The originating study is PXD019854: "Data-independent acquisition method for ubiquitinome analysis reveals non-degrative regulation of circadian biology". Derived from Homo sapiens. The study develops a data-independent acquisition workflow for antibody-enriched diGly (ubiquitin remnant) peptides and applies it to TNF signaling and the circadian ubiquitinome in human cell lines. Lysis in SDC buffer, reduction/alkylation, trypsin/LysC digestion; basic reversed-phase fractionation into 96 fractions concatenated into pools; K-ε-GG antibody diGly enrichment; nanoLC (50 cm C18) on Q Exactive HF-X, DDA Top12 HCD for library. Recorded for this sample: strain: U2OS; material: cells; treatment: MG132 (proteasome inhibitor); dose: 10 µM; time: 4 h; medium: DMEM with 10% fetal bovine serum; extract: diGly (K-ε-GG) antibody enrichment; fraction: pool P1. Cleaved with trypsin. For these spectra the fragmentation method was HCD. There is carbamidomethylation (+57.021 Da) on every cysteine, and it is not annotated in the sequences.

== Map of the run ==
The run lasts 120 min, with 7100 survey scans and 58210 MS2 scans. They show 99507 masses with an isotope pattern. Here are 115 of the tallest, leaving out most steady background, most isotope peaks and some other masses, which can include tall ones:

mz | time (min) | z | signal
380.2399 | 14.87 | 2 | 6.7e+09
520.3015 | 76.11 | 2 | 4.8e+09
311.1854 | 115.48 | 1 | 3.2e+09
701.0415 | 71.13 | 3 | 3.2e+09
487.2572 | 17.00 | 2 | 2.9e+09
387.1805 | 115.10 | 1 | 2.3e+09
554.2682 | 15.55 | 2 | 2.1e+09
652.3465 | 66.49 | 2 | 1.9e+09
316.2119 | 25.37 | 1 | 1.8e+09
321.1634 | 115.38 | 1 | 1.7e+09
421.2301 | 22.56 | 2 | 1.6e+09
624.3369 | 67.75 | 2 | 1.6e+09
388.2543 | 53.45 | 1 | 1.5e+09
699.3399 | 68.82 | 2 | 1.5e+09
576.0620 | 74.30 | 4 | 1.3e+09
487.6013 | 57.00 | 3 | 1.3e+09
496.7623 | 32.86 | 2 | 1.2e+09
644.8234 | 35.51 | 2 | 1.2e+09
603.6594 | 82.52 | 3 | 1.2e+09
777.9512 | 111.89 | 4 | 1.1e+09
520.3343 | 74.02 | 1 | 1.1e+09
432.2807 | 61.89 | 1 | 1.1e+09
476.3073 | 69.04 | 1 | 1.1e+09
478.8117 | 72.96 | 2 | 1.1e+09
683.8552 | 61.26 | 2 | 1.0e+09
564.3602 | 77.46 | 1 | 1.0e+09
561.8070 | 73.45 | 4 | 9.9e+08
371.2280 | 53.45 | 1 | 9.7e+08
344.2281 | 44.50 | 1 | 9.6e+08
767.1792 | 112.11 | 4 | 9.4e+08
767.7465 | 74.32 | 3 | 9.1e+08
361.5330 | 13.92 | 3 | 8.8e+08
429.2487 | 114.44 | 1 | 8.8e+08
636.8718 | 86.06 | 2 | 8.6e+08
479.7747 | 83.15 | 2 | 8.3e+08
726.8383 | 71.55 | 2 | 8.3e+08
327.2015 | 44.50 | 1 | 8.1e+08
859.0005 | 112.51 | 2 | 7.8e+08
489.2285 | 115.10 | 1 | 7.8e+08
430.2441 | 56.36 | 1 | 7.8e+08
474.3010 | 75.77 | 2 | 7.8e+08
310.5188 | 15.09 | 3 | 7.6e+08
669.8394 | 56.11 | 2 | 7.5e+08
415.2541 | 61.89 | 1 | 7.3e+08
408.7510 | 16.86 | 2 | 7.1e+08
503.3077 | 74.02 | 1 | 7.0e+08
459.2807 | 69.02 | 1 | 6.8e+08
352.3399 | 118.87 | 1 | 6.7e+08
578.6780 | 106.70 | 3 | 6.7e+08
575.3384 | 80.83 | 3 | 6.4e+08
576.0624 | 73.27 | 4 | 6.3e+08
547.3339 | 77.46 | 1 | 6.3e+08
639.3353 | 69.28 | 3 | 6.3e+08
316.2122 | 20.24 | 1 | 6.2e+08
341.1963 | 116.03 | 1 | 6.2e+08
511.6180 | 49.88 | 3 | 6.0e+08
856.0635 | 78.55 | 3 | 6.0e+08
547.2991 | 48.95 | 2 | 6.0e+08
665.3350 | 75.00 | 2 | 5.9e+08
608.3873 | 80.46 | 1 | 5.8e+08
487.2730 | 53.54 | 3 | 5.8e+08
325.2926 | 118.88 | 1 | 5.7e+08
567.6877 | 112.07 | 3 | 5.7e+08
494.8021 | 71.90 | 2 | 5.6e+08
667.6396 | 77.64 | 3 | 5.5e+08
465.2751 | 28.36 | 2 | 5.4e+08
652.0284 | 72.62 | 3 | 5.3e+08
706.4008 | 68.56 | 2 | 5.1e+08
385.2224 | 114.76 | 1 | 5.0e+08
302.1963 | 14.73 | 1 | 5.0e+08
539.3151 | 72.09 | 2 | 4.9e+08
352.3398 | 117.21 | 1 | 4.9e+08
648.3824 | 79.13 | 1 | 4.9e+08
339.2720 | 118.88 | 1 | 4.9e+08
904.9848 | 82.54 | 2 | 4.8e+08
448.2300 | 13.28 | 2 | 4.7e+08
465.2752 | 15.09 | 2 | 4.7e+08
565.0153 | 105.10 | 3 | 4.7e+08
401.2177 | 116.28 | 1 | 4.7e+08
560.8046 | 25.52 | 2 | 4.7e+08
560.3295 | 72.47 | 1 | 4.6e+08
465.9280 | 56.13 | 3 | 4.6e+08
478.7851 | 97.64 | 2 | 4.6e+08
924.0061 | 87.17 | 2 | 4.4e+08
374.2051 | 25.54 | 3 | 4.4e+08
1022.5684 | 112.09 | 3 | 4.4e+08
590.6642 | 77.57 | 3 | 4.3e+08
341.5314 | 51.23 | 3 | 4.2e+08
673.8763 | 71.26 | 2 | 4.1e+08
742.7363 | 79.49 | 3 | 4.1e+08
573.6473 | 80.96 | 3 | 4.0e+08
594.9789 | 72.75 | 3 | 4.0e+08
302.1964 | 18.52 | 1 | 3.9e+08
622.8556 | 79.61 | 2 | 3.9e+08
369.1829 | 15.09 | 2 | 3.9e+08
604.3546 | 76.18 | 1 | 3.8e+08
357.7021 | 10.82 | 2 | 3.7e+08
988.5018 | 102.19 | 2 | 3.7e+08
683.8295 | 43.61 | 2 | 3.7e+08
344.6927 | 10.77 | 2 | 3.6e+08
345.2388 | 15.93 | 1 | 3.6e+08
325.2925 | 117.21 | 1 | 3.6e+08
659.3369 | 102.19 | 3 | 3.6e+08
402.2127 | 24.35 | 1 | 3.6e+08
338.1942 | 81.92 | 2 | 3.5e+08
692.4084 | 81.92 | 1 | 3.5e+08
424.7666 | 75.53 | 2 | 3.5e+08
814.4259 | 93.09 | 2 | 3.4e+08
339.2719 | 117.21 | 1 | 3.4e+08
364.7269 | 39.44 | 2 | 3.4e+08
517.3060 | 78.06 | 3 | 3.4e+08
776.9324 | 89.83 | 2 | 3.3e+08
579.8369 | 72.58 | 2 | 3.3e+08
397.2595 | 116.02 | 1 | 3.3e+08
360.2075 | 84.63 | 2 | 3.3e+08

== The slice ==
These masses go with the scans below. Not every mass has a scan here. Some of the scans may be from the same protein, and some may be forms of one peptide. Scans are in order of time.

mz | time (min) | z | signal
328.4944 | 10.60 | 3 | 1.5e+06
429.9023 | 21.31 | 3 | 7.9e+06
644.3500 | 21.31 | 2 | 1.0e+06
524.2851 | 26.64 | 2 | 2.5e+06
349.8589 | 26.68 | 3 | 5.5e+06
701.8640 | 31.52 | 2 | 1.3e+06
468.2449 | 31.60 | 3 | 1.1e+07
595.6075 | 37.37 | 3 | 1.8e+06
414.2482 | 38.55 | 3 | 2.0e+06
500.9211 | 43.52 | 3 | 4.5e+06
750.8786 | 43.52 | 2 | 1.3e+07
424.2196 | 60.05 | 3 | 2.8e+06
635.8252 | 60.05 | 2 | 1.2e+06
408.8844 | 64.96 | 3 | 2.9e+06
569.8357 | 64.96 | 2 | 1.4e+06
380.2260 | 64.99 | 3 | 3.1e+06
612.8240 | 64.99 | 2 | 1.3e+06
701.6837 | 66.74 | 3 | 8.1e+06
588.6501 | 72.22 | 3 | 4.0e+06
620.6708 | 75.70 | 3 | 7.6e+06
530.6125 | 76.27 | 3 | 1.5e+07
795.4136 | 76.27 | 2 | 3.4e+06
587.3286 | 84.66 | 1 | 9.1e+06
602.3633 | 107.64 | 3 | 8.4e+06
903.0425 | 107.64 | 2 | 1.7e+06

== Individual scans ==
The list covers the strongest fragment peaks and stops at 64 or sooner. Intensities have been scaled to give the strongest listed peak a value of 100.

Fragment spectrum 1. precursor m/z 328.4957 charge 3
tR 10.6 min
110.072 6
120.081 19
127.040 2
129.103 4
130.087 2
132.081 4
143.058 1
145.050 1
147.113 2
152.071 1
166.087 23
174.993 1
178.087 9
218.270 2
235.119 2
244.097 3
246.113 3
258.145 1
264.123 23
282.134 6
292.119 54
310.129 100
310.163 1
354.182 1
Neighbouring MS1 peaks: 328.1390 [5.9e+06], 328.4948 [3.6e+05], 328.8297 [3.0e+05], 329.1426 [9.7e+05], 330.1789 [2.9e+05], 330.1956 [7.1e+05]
Putative IDs: not identified

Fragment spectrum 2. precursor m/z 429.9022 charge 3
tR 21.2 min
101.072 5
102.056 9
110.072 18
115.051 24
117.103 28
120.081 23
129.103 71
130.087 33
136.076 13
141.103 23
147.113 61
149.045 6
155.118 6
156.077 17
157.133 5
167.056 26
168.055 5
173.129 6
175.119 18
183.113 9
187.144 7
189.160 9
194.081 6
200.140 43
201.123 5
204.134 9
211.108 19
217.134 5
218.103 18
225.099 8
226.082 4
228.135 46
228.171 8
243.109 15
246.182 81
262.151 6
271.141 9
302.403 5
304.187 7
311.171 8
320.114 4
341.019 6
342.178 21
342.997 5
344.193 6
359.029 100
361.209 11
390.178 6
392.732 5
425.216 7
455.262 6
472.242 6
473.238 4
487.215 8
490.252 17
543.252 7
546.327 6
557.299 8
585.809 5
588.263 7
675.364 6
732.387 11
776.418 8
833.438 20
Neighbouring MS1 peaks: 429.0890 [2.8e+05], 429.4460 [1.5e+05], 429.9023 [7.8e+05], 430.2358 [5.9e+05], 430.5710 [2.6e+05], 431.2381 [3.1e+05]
Putative IDs:
- VQNITK(gg)EDVK | 0.99
From: Excitatory amino acid transporter 1 (SLC1A3, P43003)
Identified fragments:
* 101.072 = imm. Q
* 102.056 = imm. E
* 129.103 = y1-18
* 130.087 = y1-17
* 147.113 = y1
* 200.140 = a2
* 211.108 = b2-17
* 228.135 = b2
* 228.171 = y2-18
* 246.182 = y2
* 342.178 = b3
* 361.209 = y3
* 455.262 = b4
* 472.242 = y4-18
* 473.238 = int TK(gg)E
* 487.215 = int K(gg)ED
* 490.252 = y4
* 585.809 = y9-18^2
* 588.263 = int TK(gg)ED
* 732.387 = y5
* 833.438 = y6

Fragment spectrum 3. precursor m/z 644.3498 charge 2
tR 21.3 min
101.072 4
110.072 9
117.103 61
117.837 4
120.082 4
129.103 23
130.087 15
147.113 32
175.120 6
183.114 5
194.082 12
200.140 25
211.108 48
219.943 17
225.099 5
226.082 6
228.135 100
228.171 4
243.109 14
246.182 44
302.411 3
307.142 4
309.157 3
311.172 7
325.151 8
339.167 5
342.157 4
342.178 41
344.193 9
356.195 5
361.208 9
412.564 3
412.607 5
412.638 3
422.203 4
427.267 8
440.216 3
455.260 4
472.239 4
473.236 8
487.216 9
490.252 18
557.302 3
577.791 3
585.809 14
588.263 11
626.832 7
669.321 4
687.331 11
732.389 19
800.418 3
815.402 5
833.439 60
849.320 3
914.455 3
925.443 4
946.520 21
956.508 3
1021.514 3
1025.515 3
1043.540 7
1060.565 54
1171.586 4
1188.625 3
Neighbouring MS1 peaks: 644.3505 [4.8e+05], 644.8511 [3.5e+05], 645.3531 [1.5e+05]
Same neutral mass as scan 2, at another charge and at about the same time. Shared peaks include that scan's b3, b4, y1, y2, y3, y4, y5 and y6.
Putative IDs:
- VQNITK(gg)EDVK | 0.99
From: Excitatory amino acid transporter 1 (SLC1A3, P43003)
Identified fragments:
* 101.072 = imm. Q
* 129.103 = y1-18
* 130.087 = y1-17
* 147.113 = y1
* 200.140 = a2
* 211.108 = b2-17
* 228.135 = b2
* 228.171 = y2-18
* 243.109 = int QN
* 246.182 = y2
* 325.151 = b3-17
* 342.178 = b3
* 344.193 = int TK(gg)
* 356.195 = int QNI
* 361.208 = y3
* 427.267 = a4
* 455.260 = b4
* 472.239 = y4-18
* 473.236 = int TK(gg)E
* 487.216 = int K(gg)ED
* 490.252 = y4
* 585.809 = y9-18^2
* 588.263 = int TK(gg)ED
* 732.389 = y5
* 833.439 = y6
* 946.520 = y7
* 1043.540 = y8-17
* 1060.565 = y8
* 1188.625 = y9

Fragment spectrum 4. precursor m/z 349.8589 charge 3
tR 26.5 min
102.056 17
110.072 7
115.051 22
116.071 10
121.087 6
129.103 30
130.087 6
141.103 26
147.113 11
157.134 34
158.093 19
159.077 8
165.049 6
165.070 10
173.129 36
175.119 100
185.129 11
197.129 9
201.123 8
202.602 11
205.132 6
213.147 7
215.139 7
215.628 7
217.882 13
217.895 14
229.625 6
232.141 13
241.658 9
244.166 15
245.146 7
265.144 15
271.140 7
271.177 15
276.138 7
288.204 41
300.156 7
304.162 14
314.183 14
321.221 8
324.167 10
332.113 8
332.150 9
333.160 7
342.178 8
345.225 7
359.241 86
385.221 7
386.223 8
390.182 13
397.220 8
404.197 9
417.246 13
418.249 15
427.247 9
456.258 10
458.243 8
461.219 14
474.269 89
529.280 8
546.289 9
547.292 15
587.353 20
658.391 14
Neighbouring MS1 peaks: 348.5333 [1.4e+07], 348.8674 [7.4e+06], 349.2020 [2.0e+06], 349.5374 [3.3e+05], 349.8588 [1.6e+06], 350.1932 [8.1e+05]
Putative IDs:
- M(ox)K(gg)ALDAIR | 0.99
From: Protein C1orf43 (C1orf43, Q9BWL3)
Identified fragments:
* 157.134 = int AL-28
* 158.093 = y1-17
* 175.119 = y1
* 185.129 = int AL
* 271.177 = y2-17
* 288.204 = y2
* 300.156 = int ALD
* 314.183 = int K(gg)A
* 359.241 = y3
* 390.182 = b2
* 397.220 = b3-64
* 456.258 = y4-18
* 461.219 = b3
* 474.269 = y4
* 587.353 = y5
* 658.391 = y6

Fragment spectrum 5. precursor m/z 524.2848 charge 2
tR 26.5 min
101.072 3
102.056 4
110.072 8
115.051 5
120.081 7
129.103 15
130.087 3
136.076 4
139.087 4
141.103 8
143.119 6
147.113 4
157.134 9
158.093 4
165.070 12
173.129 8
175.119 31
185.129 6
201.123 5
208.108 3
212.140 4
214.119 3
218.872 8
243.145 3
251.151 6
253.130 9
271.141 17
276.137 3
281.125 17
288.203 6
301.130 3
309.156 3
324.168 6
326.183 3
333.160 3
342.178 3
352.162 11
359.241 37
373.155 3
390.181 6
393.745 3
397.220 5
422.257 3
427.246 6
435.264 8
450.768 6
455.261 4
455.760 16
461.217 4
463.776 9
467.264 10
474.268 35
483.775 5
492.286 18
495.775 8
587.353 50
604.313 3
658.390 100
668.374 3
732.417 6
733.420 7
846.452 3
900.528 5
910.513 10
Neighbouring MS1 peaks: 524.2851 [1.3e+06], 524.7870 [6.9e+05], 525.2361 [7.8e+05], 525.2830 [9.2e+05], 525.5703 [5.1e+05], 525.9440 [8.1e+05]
The same neutral mass as scan 4, at another charge and at about the same time. Shared peaks include scan 4's b2, b3, y1, y2, y3, y4, y5 and y6.
Putative IDs:
- M(ox)K(gg)ALDAIR | 0.99
From: Protein C1orf43 (C1orf43, Q9BWL3)
Identified fragments:
* 157.134 = int AL-28
* 158.093 = y1-17
* 175.119 = y1
* 185.129 = int AL
* 288.203 = y2
* 326.183 = b2-64
* 359.241 = y3
* 373.155 = b2-17
* 390.181 = b2
* 397.220 = b3-64
* 450.768 = y7^2
* 461.217 = b3
* 474.268 = y4
* 492.286 = prec-64^2
* 587.353 = y5
* 658.390 = y6
* 900.528 = y7

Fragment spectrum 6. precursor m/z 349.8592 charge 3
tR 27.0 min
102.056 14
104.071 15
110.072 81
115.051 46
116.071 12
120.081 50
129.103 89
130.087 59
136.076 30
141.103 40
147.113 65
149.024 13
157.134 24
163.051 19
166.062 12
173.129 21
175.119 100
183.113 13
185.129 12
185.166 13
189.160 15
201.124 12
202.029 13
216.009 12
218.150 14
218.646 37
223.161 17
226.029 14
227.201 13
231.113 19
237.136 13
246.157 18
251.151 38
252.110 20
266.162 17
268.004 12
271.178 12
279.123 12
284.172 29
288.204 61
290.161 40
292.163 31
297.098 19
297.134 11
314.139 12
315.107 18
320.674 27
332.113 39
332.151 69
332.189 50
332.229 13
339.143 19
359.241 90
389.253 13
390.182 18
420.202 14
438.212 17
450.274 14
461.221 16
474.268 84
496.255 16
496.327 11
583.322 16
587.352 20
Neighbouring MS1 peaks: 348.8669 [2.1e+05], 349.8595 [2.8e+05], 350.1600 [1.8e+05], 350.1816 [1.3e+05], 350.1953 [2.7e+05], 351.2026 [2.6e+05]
Same neutral mass as scan 5, in a different charge state. Shared peaks include scan 5's b2, b3, y1, y2, y3, y4 and y5.
Putative IDs:
- M(ox)K(gg)ALDAIR | 0.99
From: Protein C1orf43 (C1orf43, Q9BWL3)
Identified fragments:
* 175.119 = y1
* 231.113 = b3^2
* 271.178 = y2-17
* 288.204 = y2
* 359.241 = y3
* 390.182 = b2
* 461.221 = b3
* 474.268 = y4
* 587.352 = y5

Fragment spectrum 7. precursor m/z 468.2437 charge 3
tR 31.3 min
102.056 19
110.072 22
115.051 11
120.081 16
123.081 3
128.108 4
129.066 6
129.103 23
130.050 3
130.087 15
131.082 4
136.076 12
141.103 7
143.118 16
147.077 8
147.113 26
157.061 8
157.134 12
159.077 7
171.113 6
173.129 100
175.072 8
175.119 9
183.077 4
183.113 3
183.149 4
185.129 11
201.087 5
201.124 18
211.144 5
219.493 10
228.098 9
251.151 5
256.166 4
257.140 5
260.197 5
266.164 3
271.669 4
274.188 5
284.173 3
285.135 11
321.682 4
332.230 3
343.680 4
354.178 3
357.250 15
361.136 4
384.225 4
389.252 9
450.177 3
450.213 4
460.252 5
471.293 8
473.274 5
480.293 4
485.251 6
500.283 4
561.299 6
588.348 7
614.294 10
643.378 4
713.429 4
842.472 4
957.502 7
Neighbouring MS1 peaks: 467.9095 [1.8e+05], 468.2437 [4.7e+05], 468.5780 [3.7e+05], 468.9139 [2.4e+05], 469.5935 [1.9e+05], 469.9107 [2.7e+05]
Putative IDs:
- SLSSADEK(gg)NPLK | 0.99
From: Thiosulfate sulfurtransferase/rhodanese-like domain-containing protein 2 (TSTD2, Q5T7W7)
Identified fragments:
* 102.056 = imm. E
* 129.103 = y1-18
* 130.087 = y1-17
* 147.113 = y1
* 173.129 = a2
* 183.113 = b2-18
* 201.124 = b2
* 260.197 = y2
* 357.250 = y3
* 361.136 = int SSAD
* 471.293 = y4
* 713.429 = y5
* 842.472 = y6
* 957.502 = y7

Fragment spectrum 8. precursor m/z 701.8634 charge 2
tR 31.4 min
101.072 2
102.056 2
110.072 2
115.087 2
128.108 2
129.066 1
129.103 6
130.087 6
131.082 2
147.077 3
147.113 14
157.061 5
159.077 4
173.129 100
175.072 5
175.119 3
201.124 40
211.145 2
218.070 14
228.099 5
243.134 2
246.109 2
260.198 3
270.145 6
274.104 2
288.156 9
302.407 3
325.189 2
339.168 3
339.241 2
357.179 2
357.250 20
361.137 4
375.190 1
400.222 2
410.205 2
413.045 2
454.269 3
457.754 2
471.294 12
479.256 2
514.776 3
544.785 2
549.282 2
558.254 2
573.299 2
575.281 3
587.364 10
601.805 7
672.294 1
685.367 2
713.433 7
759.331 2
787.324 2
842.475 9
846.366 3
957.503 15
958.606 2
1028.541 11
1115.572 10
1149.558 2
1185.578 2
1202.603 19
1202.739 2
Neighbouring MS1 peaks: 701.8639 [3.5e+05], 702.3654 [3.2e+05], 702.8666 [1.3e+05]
The same neutral mass as scan 7, in a different charge state and at about the same time. Shared peaks include that scan's b2, y1, y2, y3, y4, y5, y6 and y7.
Putative IDs:
- SLSSADEK(gg)NPLK | 0.99
From: Thiosulfate sulfurtransferase/rhodanese-like domain-containing protein 2 (TSTD2, Q5T7W7)
Identified fragments:
* 102.056 = imm. E
* 129.103 = y1-18
* 130.087 = y1-17
* 131.082 = int SA-28
* 147.077 = int SS-28
* 147.113 = y1
* 157.061 = int SS-18
* 159.077 = int SA
* 173.129 = a2
* 175.072 = int SS
* 201.124 = b2
* 211.145 = int PL
* 228.099 = int SSA-18
* 246.109 = int SSA
* 260.198 = y2
* 270.145 = b3-18
* 274.104 = int SAD
* 288.156 = b3
* 325.189 = int NPL
* 339.241 = y3-18
* 357.179 = b4-18
* 357.250 = y3
* 361.137 = int SSAD
* 375.190 = b4
* 454.269 = y4-17
* 471.294 = y4
* 479.256 = y7^2
* 514.776 = y8^2
* 549.282 = y9-18^2
* 558.254 = int ADEK(gg)
* 601.805 = y10^2
* 713.433 = y5
* 842.475 = y6
* 957.503 = y7
* 1028.541 = y8
* 1115.572 = y9
* 1185.578 = y10-17
* 1202.603 = y10

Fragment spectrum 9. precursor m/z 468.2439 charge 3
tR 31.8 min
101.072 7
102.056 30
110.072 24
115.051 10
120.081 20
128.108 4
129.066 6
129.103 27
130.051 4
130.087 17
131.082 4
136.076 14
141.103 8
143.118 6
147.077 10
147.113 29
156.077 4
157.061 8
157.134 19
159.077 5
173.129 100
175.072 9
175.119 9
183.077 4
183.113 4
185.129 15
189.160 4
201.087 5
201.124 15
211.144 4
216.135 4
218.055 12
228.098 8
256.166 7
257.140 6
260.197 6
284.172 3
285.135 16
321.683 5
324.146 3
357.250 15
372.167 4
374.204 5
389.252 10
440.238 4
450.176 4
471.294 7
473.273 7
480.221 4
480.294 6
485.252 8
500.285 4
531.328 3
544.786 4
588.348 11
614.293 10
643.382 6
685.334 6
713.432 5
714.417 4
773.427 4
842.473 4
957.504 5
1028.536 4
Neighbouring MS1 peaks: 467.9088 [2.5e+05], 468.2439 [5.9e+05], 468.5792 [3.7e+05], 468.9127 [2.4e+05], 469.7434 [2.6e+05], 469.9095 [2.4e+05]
The same precursor as scan 7. The peaks in common include that scan's b2, y1, y2, y3, y4, y5, y6 and y7.
Putative IDs:
- SLSSADEK(gg)NPLK | 0.99
From: Thiosulfate sulfurtransferase/rhodanese-like domain-containing protein 2 (TSTD2, Q5T7W7)
Identified fragments:
* 102.056 = imm. E
* 129.103 = y1-18
* 130.087 = y1-17
* 147.113 = y1
* 173.129 = a2
* 183.113 = b2-18
* 201.124 = b2
* 260.197 = y2
* 357.250 = y3
* 471.294 = y4
* 713.432 = y5
* 842.473 = y6
* 957.504 = y7
* 1028.536 = y8

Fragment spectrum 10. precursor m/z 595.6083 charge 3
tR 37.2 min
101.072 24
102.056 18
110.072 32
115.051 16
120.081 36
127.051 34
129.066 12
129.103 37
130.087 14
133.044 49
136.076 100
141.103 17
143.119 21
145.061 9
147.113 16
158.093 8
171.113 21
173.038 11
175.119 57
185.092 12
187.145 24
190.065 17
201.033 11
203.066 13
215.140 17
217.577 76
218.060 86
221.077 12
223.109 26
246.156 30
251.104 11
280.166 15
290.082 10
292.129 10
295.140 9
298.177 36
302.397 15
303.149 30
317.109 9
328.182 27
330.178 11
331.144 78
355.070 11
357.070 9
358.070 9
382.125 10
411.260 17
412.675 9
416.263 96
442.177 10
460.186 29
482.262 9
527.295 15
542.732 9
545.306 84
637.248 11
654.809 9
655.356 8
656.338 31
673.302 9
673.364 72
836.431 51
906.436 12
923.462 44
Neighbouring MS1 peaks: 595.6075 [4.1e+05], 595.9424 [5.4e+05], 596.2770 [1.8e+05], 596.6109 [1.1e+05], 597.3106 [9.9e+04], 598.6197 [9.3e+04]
Putative IDs:
- CGIECK(gg)SYQEGLAR | 0.99
From: Protein AAR2 homolog (AAR2, Q9Y312)
Identified fragments:
* 101.072 = imm. Q
* 102.056 = imm. E
* 133.044 = a1
* 136.076 = imm. Y
* 143.119 = int GI-28
* 158.093 = y1-17
* 171.113 = int GI
* 175.119 = y1
* 190.065 = a2
* 218.060 = b2
* 223.109 = int SY-28
* 246.156 = y2
* 251.104 = int SY
* 290.082 = int EC
* 292.129 = int YQ
* 303.149 = a3
* 328.182 = y6-18^2
* 330.178 = int K(gg)S
* 331.144 = b3
* 416.263 = y4
* 442.177 = b4-18
* 460.186 = b4
* 527.295 = y5-18
* 545.306 = y5
* 654.809 = y10-17^2
* 655.356 = y6-18
* 656.338 = y6-17
* 673.364 = y6
* 836.431 = y7
* 906.436 = y8-17
* 923.462 = y8

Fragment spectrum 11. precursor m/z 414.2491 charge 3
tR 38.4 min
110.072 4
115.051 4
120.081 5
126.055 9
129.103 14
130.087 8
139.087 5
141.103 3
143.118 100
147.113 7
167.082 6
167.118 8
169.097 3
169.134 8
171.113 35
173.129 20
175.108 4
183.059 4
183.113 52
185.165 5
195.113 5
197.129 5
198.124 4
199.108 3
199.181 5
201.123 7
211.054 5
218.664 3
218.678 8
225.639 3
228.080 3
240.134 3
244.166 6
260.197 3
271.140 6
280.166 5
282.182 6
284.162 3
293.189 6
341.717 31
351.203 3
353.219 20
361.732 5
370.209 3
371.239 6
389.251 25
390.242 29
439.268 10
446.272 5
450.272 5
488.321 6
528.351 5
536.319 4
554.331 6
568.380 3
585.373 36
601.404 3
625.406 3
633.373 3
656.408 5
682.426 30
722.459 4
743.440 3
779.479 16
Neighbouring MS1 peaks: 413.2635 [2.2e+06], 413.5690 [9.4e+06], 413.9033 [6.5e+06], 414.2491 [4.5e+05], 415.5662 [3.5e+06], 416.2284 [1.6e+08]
Putative IDs:
- TVTPVSPLGK(gg)K | 0.99
From: UL16-binding protein 2 (ULBP2, Q9BZM5) (or a close relative)
Identified fragments:
* 129.103 = y1-18
* 130.087 = y1-17
* 147.113 = y1
* 173.129 = a2
* 183.113 = b2-18
* 201.123 = b2
* 284.162 = b3-18
* 371.239 = y2-18
* 389.251 = y2
* 446.272 = y3
* 656.408 = y5
* 743.440 = y6

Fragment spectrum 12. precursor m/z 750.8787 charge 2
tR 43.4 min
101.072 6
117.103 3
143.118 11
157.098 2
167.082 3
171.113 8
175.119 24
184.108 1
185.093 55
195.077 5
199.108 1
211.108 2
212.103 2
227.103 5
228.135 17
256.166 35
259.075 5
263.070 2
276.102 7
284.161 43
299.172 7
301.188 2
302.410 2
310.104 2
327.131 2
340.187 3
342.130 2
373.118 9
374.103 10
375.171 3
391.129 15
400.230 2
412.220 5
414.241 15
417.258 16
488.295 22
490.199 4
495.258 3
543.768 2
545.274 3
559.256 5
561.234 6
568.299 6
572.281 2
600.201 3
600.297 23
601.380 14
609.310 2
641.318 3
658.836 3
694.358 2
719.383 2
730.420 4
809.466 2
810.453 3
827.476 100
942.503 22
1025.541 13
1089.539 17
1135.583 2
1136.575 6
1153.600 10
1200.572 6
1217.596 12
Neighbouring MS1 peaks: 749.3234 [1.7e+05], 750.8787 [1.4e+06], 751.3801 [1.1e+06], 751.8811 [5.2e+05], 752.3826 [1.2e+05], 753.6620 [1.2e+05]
Putative IDs:
- (ac)-AAVQM(ox)DPELAK(gg)R | 0.99
From: Protein AAR2 homolog (AAR2, Q9Y312)
Identified fragments:
* 101.072 = imm. Q
* 143.118 = int AV-28
* 157.098 = a2
* 167.082 = b2-18
* 171.113 = int AV
* 175.119 = y1
* 185.093 = b2
* 199.108 = int PE-28
* 227.103 = int PE
* 228.135 = int VQ
* 256.166 = a3
* 263.070 = int M(ox)D
* 276.102 = int QM(ox)
* 284.161 = b3
* 299.172 = int AVQ
* 340.187 = int PEL
* 342.130 = int DPE
* 375.171 = int VQM(ox)
* 391.129 = int QM(ox)D
* 400.230 = y2-17
* 412.220 = b4
* 414.241 = y6^2
* 417.258 = y2
* 488.295 = y3
* 490.199 = int VQM(ox)D
* 495.258 = b5-64
* 545.274 = y8^2
* 559.256 = b5
* 600.297 = y9-18^2
* 601.380 = y4
* 658.836 = y10^2
* 694.358 = y11^2
* 730.420 = y5
* 809.466 = y6-18
* 810.453 = y6-17
* 827.476 = y6
* 942.503 = y7
* 1025.541 = y8-64
* 1089.539 = y8
* 1153.600 = y9-64
* 1200.572 = y9-17
* 1217.596 = y9

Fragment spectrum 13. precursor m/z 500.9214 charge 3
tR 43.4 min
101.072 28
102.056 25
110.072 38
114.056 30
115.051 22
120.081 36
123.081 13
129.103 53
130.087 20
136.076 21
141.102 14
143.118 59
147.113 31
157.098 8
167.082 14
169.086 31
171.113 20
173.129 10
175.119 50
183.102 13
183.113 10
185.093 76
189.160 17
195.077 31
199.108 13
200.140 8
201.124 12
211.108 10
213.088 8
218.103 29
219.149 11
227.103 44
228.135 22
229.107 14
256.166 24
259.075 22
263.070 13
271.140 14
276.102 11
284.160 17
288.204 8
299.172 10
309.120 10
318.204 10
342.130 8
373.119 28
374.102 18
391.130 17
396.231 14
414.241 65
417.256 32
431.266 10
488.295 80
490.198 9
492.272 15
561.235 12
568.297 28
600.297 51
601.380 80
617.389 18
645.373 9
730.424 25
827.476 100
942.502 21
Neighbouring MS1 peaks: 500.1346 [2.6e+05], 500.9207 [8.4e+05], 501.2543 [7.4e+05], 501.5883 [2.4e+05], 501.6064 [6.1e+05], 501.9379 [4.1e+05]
Same neutral mass as scan 12, in a different charge state and at about the same time. Shared peaks include scan 12's y1, y2, y3, y4, y5, y6, y6^2 and y7.
Putative IDs:
- (ac)-AAVQM(ox)DPELAK(gg)R | 0.99
From: Protein AAR2 homolog (AAR2, Q9Y312)
Identified fragments:
* 101.072 = imm. Q
* 102.056 = imm. E
* 114.056 = b1
* 143.118 = int AV-28
* 157.098 = a2
* 167.082 = b2-18
* 171.113 = int AV
* 175.119 = y1
* 185.093 = b2
* 199.108 = int PE-28
* 200.140 = int VQ-28
* 213.088 = int DP
* 227.103 = int PE
* 228.135 = int VQ
* 256.166 = a3
* 263.070 = int M(ox)D
* 276.102 = int QM(ox)
* 284.160 = b3
* 299.172 = int AVQ
* 342.130 = int DPE
* 391.130 = int QM(ox)D
* 414.241 = y6^2
* 417.256 = y2
* 488.295 = y3
* 490.198 = int VQM(ox)D
* 600.297 = y9-18^2
* 601.380 = y4
* 730.424 = y5
* 827.476 = y6
* 942.502 = y7

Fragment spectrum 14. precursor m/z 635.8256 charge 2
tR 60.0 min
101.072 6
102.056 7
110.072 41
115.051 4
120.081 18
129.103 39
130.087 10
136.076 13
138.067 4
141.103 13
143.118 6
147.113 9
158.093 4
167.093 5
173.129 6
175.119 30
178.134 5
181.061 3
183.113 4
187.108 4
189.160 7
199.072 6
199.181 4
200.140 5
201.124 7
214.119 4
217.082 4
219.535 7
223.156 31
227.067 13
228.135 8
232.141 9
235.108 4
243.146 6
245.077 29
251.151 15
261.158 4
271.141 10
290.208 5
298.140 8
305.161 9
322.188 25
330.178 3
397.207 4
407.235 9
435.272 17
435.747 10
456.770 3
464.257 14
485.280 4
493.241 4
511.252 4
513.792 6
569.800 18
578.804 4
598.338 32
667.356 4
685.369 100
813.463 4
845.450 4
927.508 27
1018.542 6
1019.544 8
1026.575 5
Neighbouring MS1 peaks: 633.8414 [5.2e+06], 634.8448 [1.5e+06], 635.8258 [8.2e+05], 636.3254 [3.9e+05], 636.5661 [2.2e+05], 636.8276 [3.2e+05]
Putative IDs:
- EDVK(gg)SYLFR | 0.99
From: Excitatory amino acid transporter 1 (SLC1A3, P43003)
Identified fragments:
* 102.056 = a1
* 120.081 = imm. F
* 136.076 = imm. Y
* 158.093 = y1-17
* 175.119 = y1
* 217.082 = a2
* 227.067 = b2-18
* 245.077 = b2
* 305.161 = y2-17
* 322.188 = y2
* 330.178 = int K(gg)S
* 435.272 = y3
* 464.257 = y6^2
* 493.241 = int K(gg)SY
* 513.792 = y7^2
* 598.338 = y4
* 667.356 = y5-18
* 685.369 = y5
* 927.508 = y6
* 1026.575 = y7

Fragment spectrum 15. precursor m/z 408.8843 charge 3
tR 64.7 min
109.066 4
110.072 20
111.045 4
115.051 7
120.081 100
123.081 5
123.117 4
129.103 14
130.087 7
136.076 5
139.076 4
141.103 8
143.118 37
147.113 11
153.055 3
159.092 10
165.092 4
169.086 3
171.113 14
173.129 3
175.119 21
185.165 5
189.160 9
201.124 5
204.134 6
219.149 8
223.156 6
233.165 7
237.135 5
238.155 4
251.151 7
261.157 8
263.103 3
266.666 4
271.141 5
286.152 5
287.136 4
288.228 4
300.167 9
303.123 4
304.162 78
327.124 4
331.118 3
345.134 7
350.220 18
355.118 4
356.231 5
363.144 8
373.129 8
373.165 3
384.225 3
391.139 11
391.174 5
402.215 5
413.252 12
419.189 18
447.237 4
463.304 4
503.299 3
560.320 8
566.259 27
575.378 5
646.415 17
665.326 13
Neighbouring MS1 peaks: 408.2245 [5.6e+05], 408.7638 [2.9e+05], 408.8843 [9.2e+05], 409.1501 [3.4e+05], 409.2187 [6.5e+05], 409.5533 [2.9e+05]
Putative IDs:
- GK(gg)LFVFDER | 0.99
From: Thiosulfate sulfurtransferase/rhodanese-like domain-containing protein 2 (TSTD2, Q5T7W7)
Identified fragments:
* 120.081 = imm. F
* 175.119 = y1
* 263.103 = int FD
* 286.152 = y2-18
* 287.136 = y2-17
* 300.167 = b2
* 304.162 = y2
* 356.231 = int K(gg)L
* 413.252 = b3
* 419.189 = y3
* 503.299 = int K(gg)LF
* 560.320 = b4
* 566.259 = y4
* 665.326 = y5

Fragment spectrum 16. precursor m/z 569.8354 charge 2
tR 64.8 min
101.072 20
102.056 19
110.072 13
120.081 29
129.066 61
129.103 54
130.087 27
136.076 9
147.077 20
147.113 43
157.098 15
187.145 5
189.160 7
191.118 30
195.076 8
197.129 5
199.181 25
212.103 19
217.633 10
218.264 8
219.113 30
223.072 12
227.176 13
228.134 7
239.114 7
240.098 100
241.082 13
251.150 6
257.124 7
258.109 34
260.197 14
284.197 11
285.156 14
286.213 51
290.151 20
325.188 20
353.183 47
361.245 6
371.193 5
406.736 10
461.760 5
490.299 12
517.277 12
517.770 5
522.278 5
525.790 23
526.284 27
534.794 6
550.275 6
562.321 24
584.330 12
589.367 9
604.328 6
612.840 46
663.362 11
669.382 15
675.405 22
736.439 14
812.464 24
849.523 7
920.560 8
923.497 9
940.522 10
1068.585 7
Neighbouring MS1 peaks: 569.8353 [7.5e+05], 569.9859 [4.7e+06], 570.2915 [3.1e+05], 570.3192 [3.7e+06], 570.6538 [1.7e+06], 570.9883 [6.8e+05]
Putative IDs:
- AFALFVK(gg)TK | 0.99
From: Thiosulfate sulfurtransferase/rhodanese-like domain-containing protein 2 (TSTD2, Q5T7W7)
Identified fragments:
* 120.081 = imm. F
* 129.103 = y1-18
* 130.087 = y1-17
* 147.113 = y1
* 191.118 = a2
* 219.113 = b2
* 290.151 = b3
* 490.299 = y3
* 589.367 = y4
* 736.439 = y5
* 849.523 = y6
* 920.560 = y7
Looks chimeric with: EQLLGVQQHLSNTLK, 3+, precursor 569.99. Ions: b2 258.109, y2 260.197, y3 361.245, b3 371.193, y5 562.321, y6 675.405, y7 812.464, y8 940.522, y9 1068.585

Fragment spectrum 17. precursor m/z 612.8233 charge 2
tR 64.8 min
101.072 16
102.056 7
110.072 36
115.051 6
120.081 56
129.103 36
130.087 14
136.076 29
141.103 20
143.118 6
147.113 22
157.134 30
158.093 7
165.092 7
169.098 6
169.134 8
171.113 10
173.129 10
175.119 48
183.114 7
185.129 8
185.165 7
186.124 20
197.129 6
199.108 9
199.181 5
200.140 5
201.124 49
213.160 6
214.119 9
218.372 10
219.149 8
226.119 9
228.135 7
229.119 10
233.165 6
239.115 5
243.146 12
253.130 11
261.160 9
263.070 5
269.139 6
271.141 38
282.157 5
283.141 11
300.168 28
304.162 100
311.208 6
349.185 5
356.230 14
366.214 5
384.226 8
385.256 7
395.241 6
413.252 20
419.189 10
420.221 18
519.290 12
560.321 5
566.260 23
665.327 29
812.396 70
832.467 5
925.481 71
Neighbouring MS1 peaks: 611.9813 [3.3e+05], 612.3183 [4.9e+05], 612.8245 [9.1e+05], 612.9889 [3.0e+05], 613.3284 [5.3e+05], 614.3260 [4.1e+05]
Same neutral mass as scan 15, in a different charge state and at about the same time. Recurring here: that scan's b2, b3, b4, y1, y2, y3, y4 and y5.
Putative IDs:
- GK(gg)LFVFDER | 0.99
From: Thiosulfate sulfurtransferase/rhodanese-like domain-containing protein 2 (TSTD2, Q5T7W7)
Identified fragments:
* 102.056 = imm. E
* 120.081 = imm. F
* 158.093 = y1-17
* 175.119 = y1
* 233.165 = int LF-28
* 261.160 = int LF
* 282.157 = b2-18
* 283.141 = b2-17
* 300.168 = b2
* 304.162 = y2
* 356.230 = int K(gg)L
* 385.256 = a3
* 395.241 = b3-18
* 413.252 = b3
* 419.189 = y3
* 560.321 = b4
* 566.260 = y4
* 665.327 = y5
* 812.396 = y6
* 925.481 = y7

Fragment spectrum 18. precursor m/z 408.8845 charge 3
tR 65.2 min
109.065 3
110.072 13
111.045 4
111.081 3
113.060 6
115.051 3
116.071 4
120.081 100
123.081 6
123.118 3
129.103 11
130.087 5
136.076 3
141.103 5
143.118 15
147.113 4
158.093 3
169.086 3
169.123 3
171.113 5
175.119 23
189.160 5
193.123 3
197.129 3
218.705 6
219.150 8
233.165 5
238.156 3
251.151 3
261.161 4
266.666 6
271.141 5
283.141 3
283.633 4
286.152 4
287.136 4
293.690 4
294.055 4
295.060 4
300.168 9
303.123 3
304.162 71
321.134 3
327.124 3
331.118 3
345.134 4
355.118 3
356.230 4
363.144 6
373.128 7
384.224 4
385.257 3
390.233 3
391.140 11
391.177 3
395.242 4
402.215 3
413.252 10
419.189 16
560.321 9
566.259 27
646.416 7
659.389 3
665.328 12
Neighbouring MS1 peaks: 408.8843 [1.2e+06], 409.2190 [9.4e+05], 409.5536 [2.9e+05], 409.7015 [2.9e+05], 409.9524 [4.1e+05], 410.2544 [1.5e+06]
The same neutral mass as scan 17, in a different charge state and at about the same time. The peaks in common include that scan's b2, b3, b4, y1, y2, y3, y4 and y5.
Putative IDs:
- GK(gg)LFVFDER | 0.99
From: Thiosulfate sulfurtransferase/rhodanese-like domain-containing protein 2 (TSTD2, Q5T7W7)
Identified fragments:
* 120.081 = imm. F
* 158.093 = y1-17
* 175.119 = y1
* 233.165 = int LF-28
* 261.161 = int LF
* 283.141 = b2-17
* 283.633 = y4^2
* 286.152 = y2-18
* 287.136 = y2-17
* 300.168 = b2
* 304.162 = y2
* 356.230 = int K(gg)L
* 385.257 = a3
* 395.242 = b3-18
* 413.252 = b3
* 419.189 = y3
* 560.321 = b4
* 566.259 = y4
* 659.389 = b5
* 665.328 = y5

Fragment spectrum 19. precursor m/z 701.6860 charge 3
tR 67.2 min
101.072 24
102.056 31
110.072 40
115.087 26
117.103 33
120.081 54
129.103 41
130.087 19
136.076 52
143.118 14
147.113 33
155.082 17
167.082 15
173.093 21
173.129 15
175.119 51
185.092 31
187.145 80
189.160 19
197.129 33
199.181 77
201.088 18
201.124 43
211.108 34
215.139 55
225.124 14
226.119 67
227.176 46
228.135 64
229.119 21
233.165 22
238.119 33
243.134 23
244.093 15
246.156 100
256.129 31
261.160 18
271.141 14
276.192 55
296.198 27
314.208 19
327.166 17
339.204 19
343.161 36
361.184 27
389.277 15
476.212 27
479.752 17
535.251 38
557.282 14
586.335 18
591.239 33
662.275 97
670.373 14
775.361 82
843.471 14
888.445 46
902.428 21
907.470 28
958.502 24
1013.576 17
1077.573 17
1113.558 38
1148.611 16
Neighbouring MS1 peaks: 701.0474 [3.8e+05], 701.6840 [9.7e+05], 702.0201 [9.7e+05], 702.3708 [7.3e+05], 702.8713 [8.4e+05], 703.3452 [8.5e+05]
Putative IDs:
- VQDIK(gg)YEPQLLADDDAR | 0.99
From: Protein C1orf43 (C1orf43, Q9BWL3)
Identified fragments:
* 101.072 = imm. Q
* 102.056 = imm. E
* 136.076 = imm. Y
* 175.119 = y1
* 211.108 = b2-17
* 228.135 = b2
* 246.156 = y2
* 339.204 = int PQL
* 343.161 = b3
* 361.184 = y3
* 476.212 = y4
* 535.251 = int K(gg)YE
* 557.282 = y10^2
* 591.239 = y5
* 662.275 = y6
* 775.361 = y7
* 888.445 = y8
* 1113.558 = y10

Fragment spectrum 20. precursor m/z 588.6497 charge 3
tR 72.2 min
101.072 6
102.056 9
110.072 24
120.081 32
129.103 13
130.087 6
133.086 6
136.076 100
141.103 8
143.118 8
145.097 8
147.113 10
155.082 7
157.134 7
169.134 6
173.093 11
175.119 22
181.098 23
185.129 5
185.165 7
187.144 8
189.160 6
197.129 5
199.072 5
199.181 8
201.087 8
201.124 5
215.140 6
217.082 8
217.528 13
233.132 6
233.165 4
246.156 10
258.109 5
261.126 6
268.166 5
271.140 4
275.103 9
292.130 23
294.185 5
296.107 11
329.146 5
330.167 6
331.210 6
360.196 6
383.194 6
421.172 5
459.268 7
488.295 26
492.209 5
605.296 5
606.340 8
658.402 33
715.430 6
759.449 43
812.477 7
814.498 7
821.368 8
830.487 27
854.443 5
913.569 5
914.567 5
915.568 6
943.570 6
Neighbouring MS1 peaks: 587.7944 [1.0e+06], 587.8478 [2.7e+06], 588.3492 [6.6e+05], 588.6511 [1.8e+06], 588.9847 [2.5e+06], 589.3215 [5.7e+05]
Putative IDs:
- YQEALSELATAVK(gg)AR | 0.99
From: Protein C1orf43 (C1orf43, Q9BWL3)
Identified fragments:
* 101.072 = imm. Q
* 102.056 = imm. E
* 136.076 = imm. Y
* 145.097 = int AT-28
* 155.082 = int AT-18
* 157.134 = int AL-28
* 173.093 = int AT
* 175.119 = y1
* 185.129 = int AL
* 199.072 = int SE-18
* 201.087 = int EA
* 201.124 = int LS
* 217.082 = int SE
* 246.156 = y2
* 258.109 = int QE
* 275.103 = b2-17
* 292.130 = b2
* 294.185 = y4^2
* 329.146 = int QEA
* 330.167 = int LSE
* 421.172 = b3
* 488.295 = y3
* 492.209 = b4
* 605.296 = b5
* 658.402 = y5
* 759.449 = y6
* 812.477 = y7-18
* 821.368 = b7
* 830.487 = y7
* 943.570 = y8

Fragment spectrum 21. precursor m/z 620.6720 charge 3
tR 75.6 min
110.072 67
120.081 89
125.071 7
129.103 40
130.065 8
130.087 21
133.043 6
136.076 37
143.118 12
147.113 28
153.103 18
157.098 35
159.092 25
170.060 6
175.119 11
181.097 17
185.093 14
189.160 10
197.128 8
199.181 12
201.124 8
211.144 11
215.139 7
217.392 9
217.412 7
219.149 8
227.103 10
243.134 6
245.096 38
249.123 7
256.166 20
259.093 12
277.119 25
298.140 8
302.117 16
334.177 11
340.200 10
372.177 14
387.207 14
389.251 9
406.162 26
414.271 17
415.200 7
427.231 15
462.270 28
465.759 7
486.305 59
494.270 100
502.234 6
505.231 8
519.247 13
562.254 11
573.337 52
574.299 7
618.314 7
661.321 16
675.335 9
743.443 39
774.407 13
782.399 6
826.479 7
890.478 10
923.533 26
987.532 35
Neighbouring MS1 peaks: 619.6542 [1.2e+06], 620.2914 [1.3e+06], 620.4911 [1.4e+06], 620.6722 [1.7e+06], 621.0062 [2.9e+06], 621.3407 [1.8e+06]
Putative IDs:
- VGVFEEIVPM(ox)GISPK(gg)K | 0.99
From: Thiosulfate sulfurtransferase/rhodanese-like domain-containing protein 2 (TSTD2, Q5T7W7)
Identified fragments:
* 120.081 = imm. F
* 129.103 = a2
* 130.087 = y1-17
* 147.113 = y1
* 157.098 = b2
* 185.093 = int SP
* 197.128 = int VP
* 201.124 = int IS
* 215.139 = int EI-28
* 243.134 = int EI
* 245.096 = int PM(ox)
* 249.123 = int FE-28
* 256.166 = b3
* 259.093 = int EE
* 277.119 = int FE
* 302.117 = int PM(ox)G
* 340.200 = int PK(gg)
* 372.177 = int EEI
* 389.251 = y2
* 406.162 = int FEE
* 415.200 = int PM(ox)GI
* 427.231 = int SPK(gg)
* 462.270 = y8-64^2
* 486.305 = y3
* 494.270 = y8^2
* 502.234 = int PM(ox)GIS
* 505.231 = int VFEE
* 519.247 = int FEEI
* 573.337 = y4
* 661.321 = b6
* 743.443 = y6
* 774.407 = b7
* 826.479 = y7-64
* 890.478 = y7
* 923.533 = y8-64
* 987.532 = y8

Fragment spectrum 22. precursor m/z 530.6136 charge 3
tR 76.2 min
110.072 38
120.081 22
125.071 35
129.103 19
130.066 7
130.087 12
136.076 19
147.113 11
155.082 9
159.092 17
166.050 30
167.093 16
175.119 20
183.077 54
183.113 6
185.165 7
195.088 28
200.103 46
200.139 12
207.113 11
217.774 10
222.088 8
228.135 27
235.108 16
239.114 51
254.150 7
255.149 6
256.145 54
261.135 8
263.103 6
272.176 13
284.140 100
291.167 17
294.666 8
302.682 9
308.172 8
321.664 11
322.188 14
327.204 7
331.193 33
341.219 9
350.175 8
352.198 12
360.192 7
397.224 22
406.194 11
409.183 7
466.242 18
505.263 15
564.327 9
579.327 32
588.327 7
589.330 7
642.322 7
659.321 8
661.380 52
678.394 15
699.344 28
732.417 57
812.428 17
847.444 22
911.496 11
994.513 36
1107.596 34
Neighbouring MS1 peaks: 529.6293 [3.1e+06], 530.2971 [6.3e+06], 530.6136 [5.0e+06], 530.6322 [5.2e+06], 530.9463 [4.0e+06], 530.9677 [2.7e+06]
Putative IDs:
- AQPWLFDAPK(gg)FR | 0.99
From: Uridine diphosphate glucose pyrophosphatase NUDT22 (NUDT22, Q9BRQ3)
Identified fragments:
* 120.081 = imm. F
* 159.092 = imm. W
* 175.119 = y1
* 183.077 = b2-17
* 200.103 = b2
* 322.188 = y2
* 331.193 = y4^2
* 397.224 = int PWL
* 564.327 = y3
* 659.321 = int PWLFD
* 661.380 = y4
* 732.417 = y5
* 847.444 = y6
* 994.513 = y7
* 1107.596 = y8

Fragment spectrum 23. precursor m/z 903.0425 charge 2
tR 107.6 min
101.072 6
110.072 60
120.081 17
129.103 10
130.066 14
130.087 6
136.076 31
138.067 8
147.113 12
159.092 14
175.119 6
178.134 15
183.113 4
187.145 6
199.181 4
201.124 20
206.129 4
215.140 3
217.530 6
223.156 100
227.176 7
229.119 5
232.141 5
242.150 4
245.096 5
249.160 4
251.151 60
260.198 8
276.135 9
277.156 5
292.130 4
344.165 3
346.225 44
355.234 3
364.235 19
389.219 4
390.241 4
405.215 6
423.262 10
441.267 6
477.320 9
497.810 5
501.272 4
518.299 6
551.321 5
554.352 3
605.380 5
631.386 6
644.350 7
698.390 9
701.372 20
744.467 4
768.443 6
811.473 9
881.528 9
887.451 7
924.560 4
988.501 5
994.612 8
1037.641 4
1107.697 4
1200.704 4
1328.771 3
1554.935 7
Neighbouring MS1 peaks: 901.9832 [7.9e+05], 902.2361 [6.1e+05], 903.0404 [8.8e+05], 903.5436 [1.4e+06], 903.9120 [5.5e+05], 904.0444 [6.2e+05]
Putative IDs:
- HILLQYLILFQYLK | 0.99
From: THO complex subunit 1 (THOC1, Q96FV9)
Identified fragments:
* 101.072 = imm. Q
* 110.072 = imm. H
* 120.081 = imm. F
* 129.103 = y1-18
* 130.087 = y1-17
* 136.076 = imm. Y
* 147.113 = y1
* 199.181 = int IL-28
* 223.156 = a2
* 227.176 = int IL
* 242.150 = int LQ
* 249.160 = int YL-28
* 251.151 = b2
* 260.198 = y2
* 276.135 = int FQ
* 277.156 = int YL
* 292.130 = int QY
* 346.225 = b3-18
* 355.234 = int LLQ
* 364.235 = b3
* 389.219 = int LFQ
* 390.241 = int YLI
* 405.215 = int LQY
* 423.262 = y3
* 441.267 = b7^2
* 477.320 = b4
* 497.810 = b8^2
* 518.299 = int LLQY
* 551.321 = y4
* 554.352 = b9^2
* 605.380 = b5
* 698.390 = y5
* 768.443 = b6
* 811.473 = y6
* 881.528 = b7
* 924.560 = y7
* 994.612 = b8
* 1037.641 = y8
* 1107.697 = b9
* 1200.704 = y9
* 1328.771 = y10
* 1554.935 = y12

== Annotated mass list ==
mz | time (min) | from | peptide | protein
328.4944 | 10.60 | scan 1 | unknown | -
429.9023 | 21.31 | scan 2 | VQNITK(gg)EDVK | SLC1A3
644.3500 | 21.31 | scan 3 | VQNITK(gg)EDVK | SLC1A3
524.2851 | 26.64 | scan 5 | M(ox)K(gg)ALDAIR | C1orf43
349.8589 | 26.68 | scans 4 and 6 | M(ox)K(gg)ALDAIR | C1orf43
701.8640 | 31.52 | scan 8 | SLSSADEK(gg)NPLK | TSTD2
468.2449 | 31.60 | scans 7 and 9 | SLSSADEK(gg)NPLK | TSTD2
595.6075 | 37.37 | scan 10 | CGIECK(gg)SYQEGLAR | AAR2
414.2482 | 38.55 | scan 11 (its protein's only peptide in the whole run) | TVTPVSPLGK(gg)K | ULBP2 (or a close relative) (rests on one peptide)
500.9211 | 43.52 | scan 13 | (ac)-AAVQM(ox)DPELAK(gg)R | AAR2
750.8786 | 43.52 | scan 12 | (ac)-AAVQM(ox)DPELAK(gg)R | AAR2
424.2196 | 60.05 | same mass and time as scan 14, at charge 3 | EDVK(gg)SYLFR | SLC1A3
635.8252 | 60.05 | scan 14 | EDVK(gg)SYLFR | SLC1A3
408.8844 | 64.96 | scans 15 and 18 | GK(gg)LFVFDER | TSTD2
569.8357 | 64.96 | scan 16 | AFALFVK(gg)TK | TSTD2
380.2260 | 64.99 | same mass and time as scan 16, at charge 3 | AFALFVK(gg)TK | TSTD2
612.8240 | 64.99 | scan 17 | GK(gg)LFVFDER | TSTD2
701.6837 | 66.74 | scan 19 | VQDIK(gg)YEPQLLADDDAR | C1orf43
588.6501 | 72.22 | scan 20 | YQEALSELATAVK(gg)AR | C1orf43
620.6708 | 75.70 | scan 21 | VGVFEEIVPM(ox)GISPK(gg)K | TSTD2
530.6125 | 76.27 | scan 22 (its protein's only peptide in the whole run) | AQPWLFDAPK(gg)FR | NUDT22 (rests on one peptide)
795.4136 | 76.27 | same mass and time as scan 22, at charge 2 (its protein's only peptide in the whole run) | AQPWLFDAPK(gg)FR | NUDT22 (rests on one peptide)
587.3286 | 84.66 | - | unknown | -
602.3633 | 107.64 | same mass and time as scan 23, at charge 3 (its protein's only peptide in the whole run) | HILLQYLILFQYLK | THOC1 (rests on one peptide)
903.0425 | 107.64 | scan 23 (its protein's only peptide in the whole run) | HILLQYLILFQYLK | THOC1 (rests on one peptide)

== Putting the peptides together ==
- Scans 2, 3 and 14: 2 peptides of Excitatory amino acid transporter 1 (SLC1A3, P43003). These scans cover residues 33-47 of its 542 residues.
- Scans 4, 5, 6, 19 and 20: 3 peptides of Protein C1orf43 (C1orf43, Q9BWL3). These scans cover residues 69-85, 104-111 and 179-193 of its 253 residues.
- Scans 7, 8, 9, 15, 16, 17, 18 and 21: 4 peptides of Thiosulfate sulfurtransferase/rhodanese-like domain-containing protein 2 (TSTD2, Q5T7W7). These scans cover residues 56-64, 124-135, 257-272 and 398-406 of its 516 residues.
- Scans 10, 12 and 13: 2 peptides of Protein AAR2 homolog (AAR2, Q9Y312). These scans cover residues 2-13 and 181-194 of its 384 residues.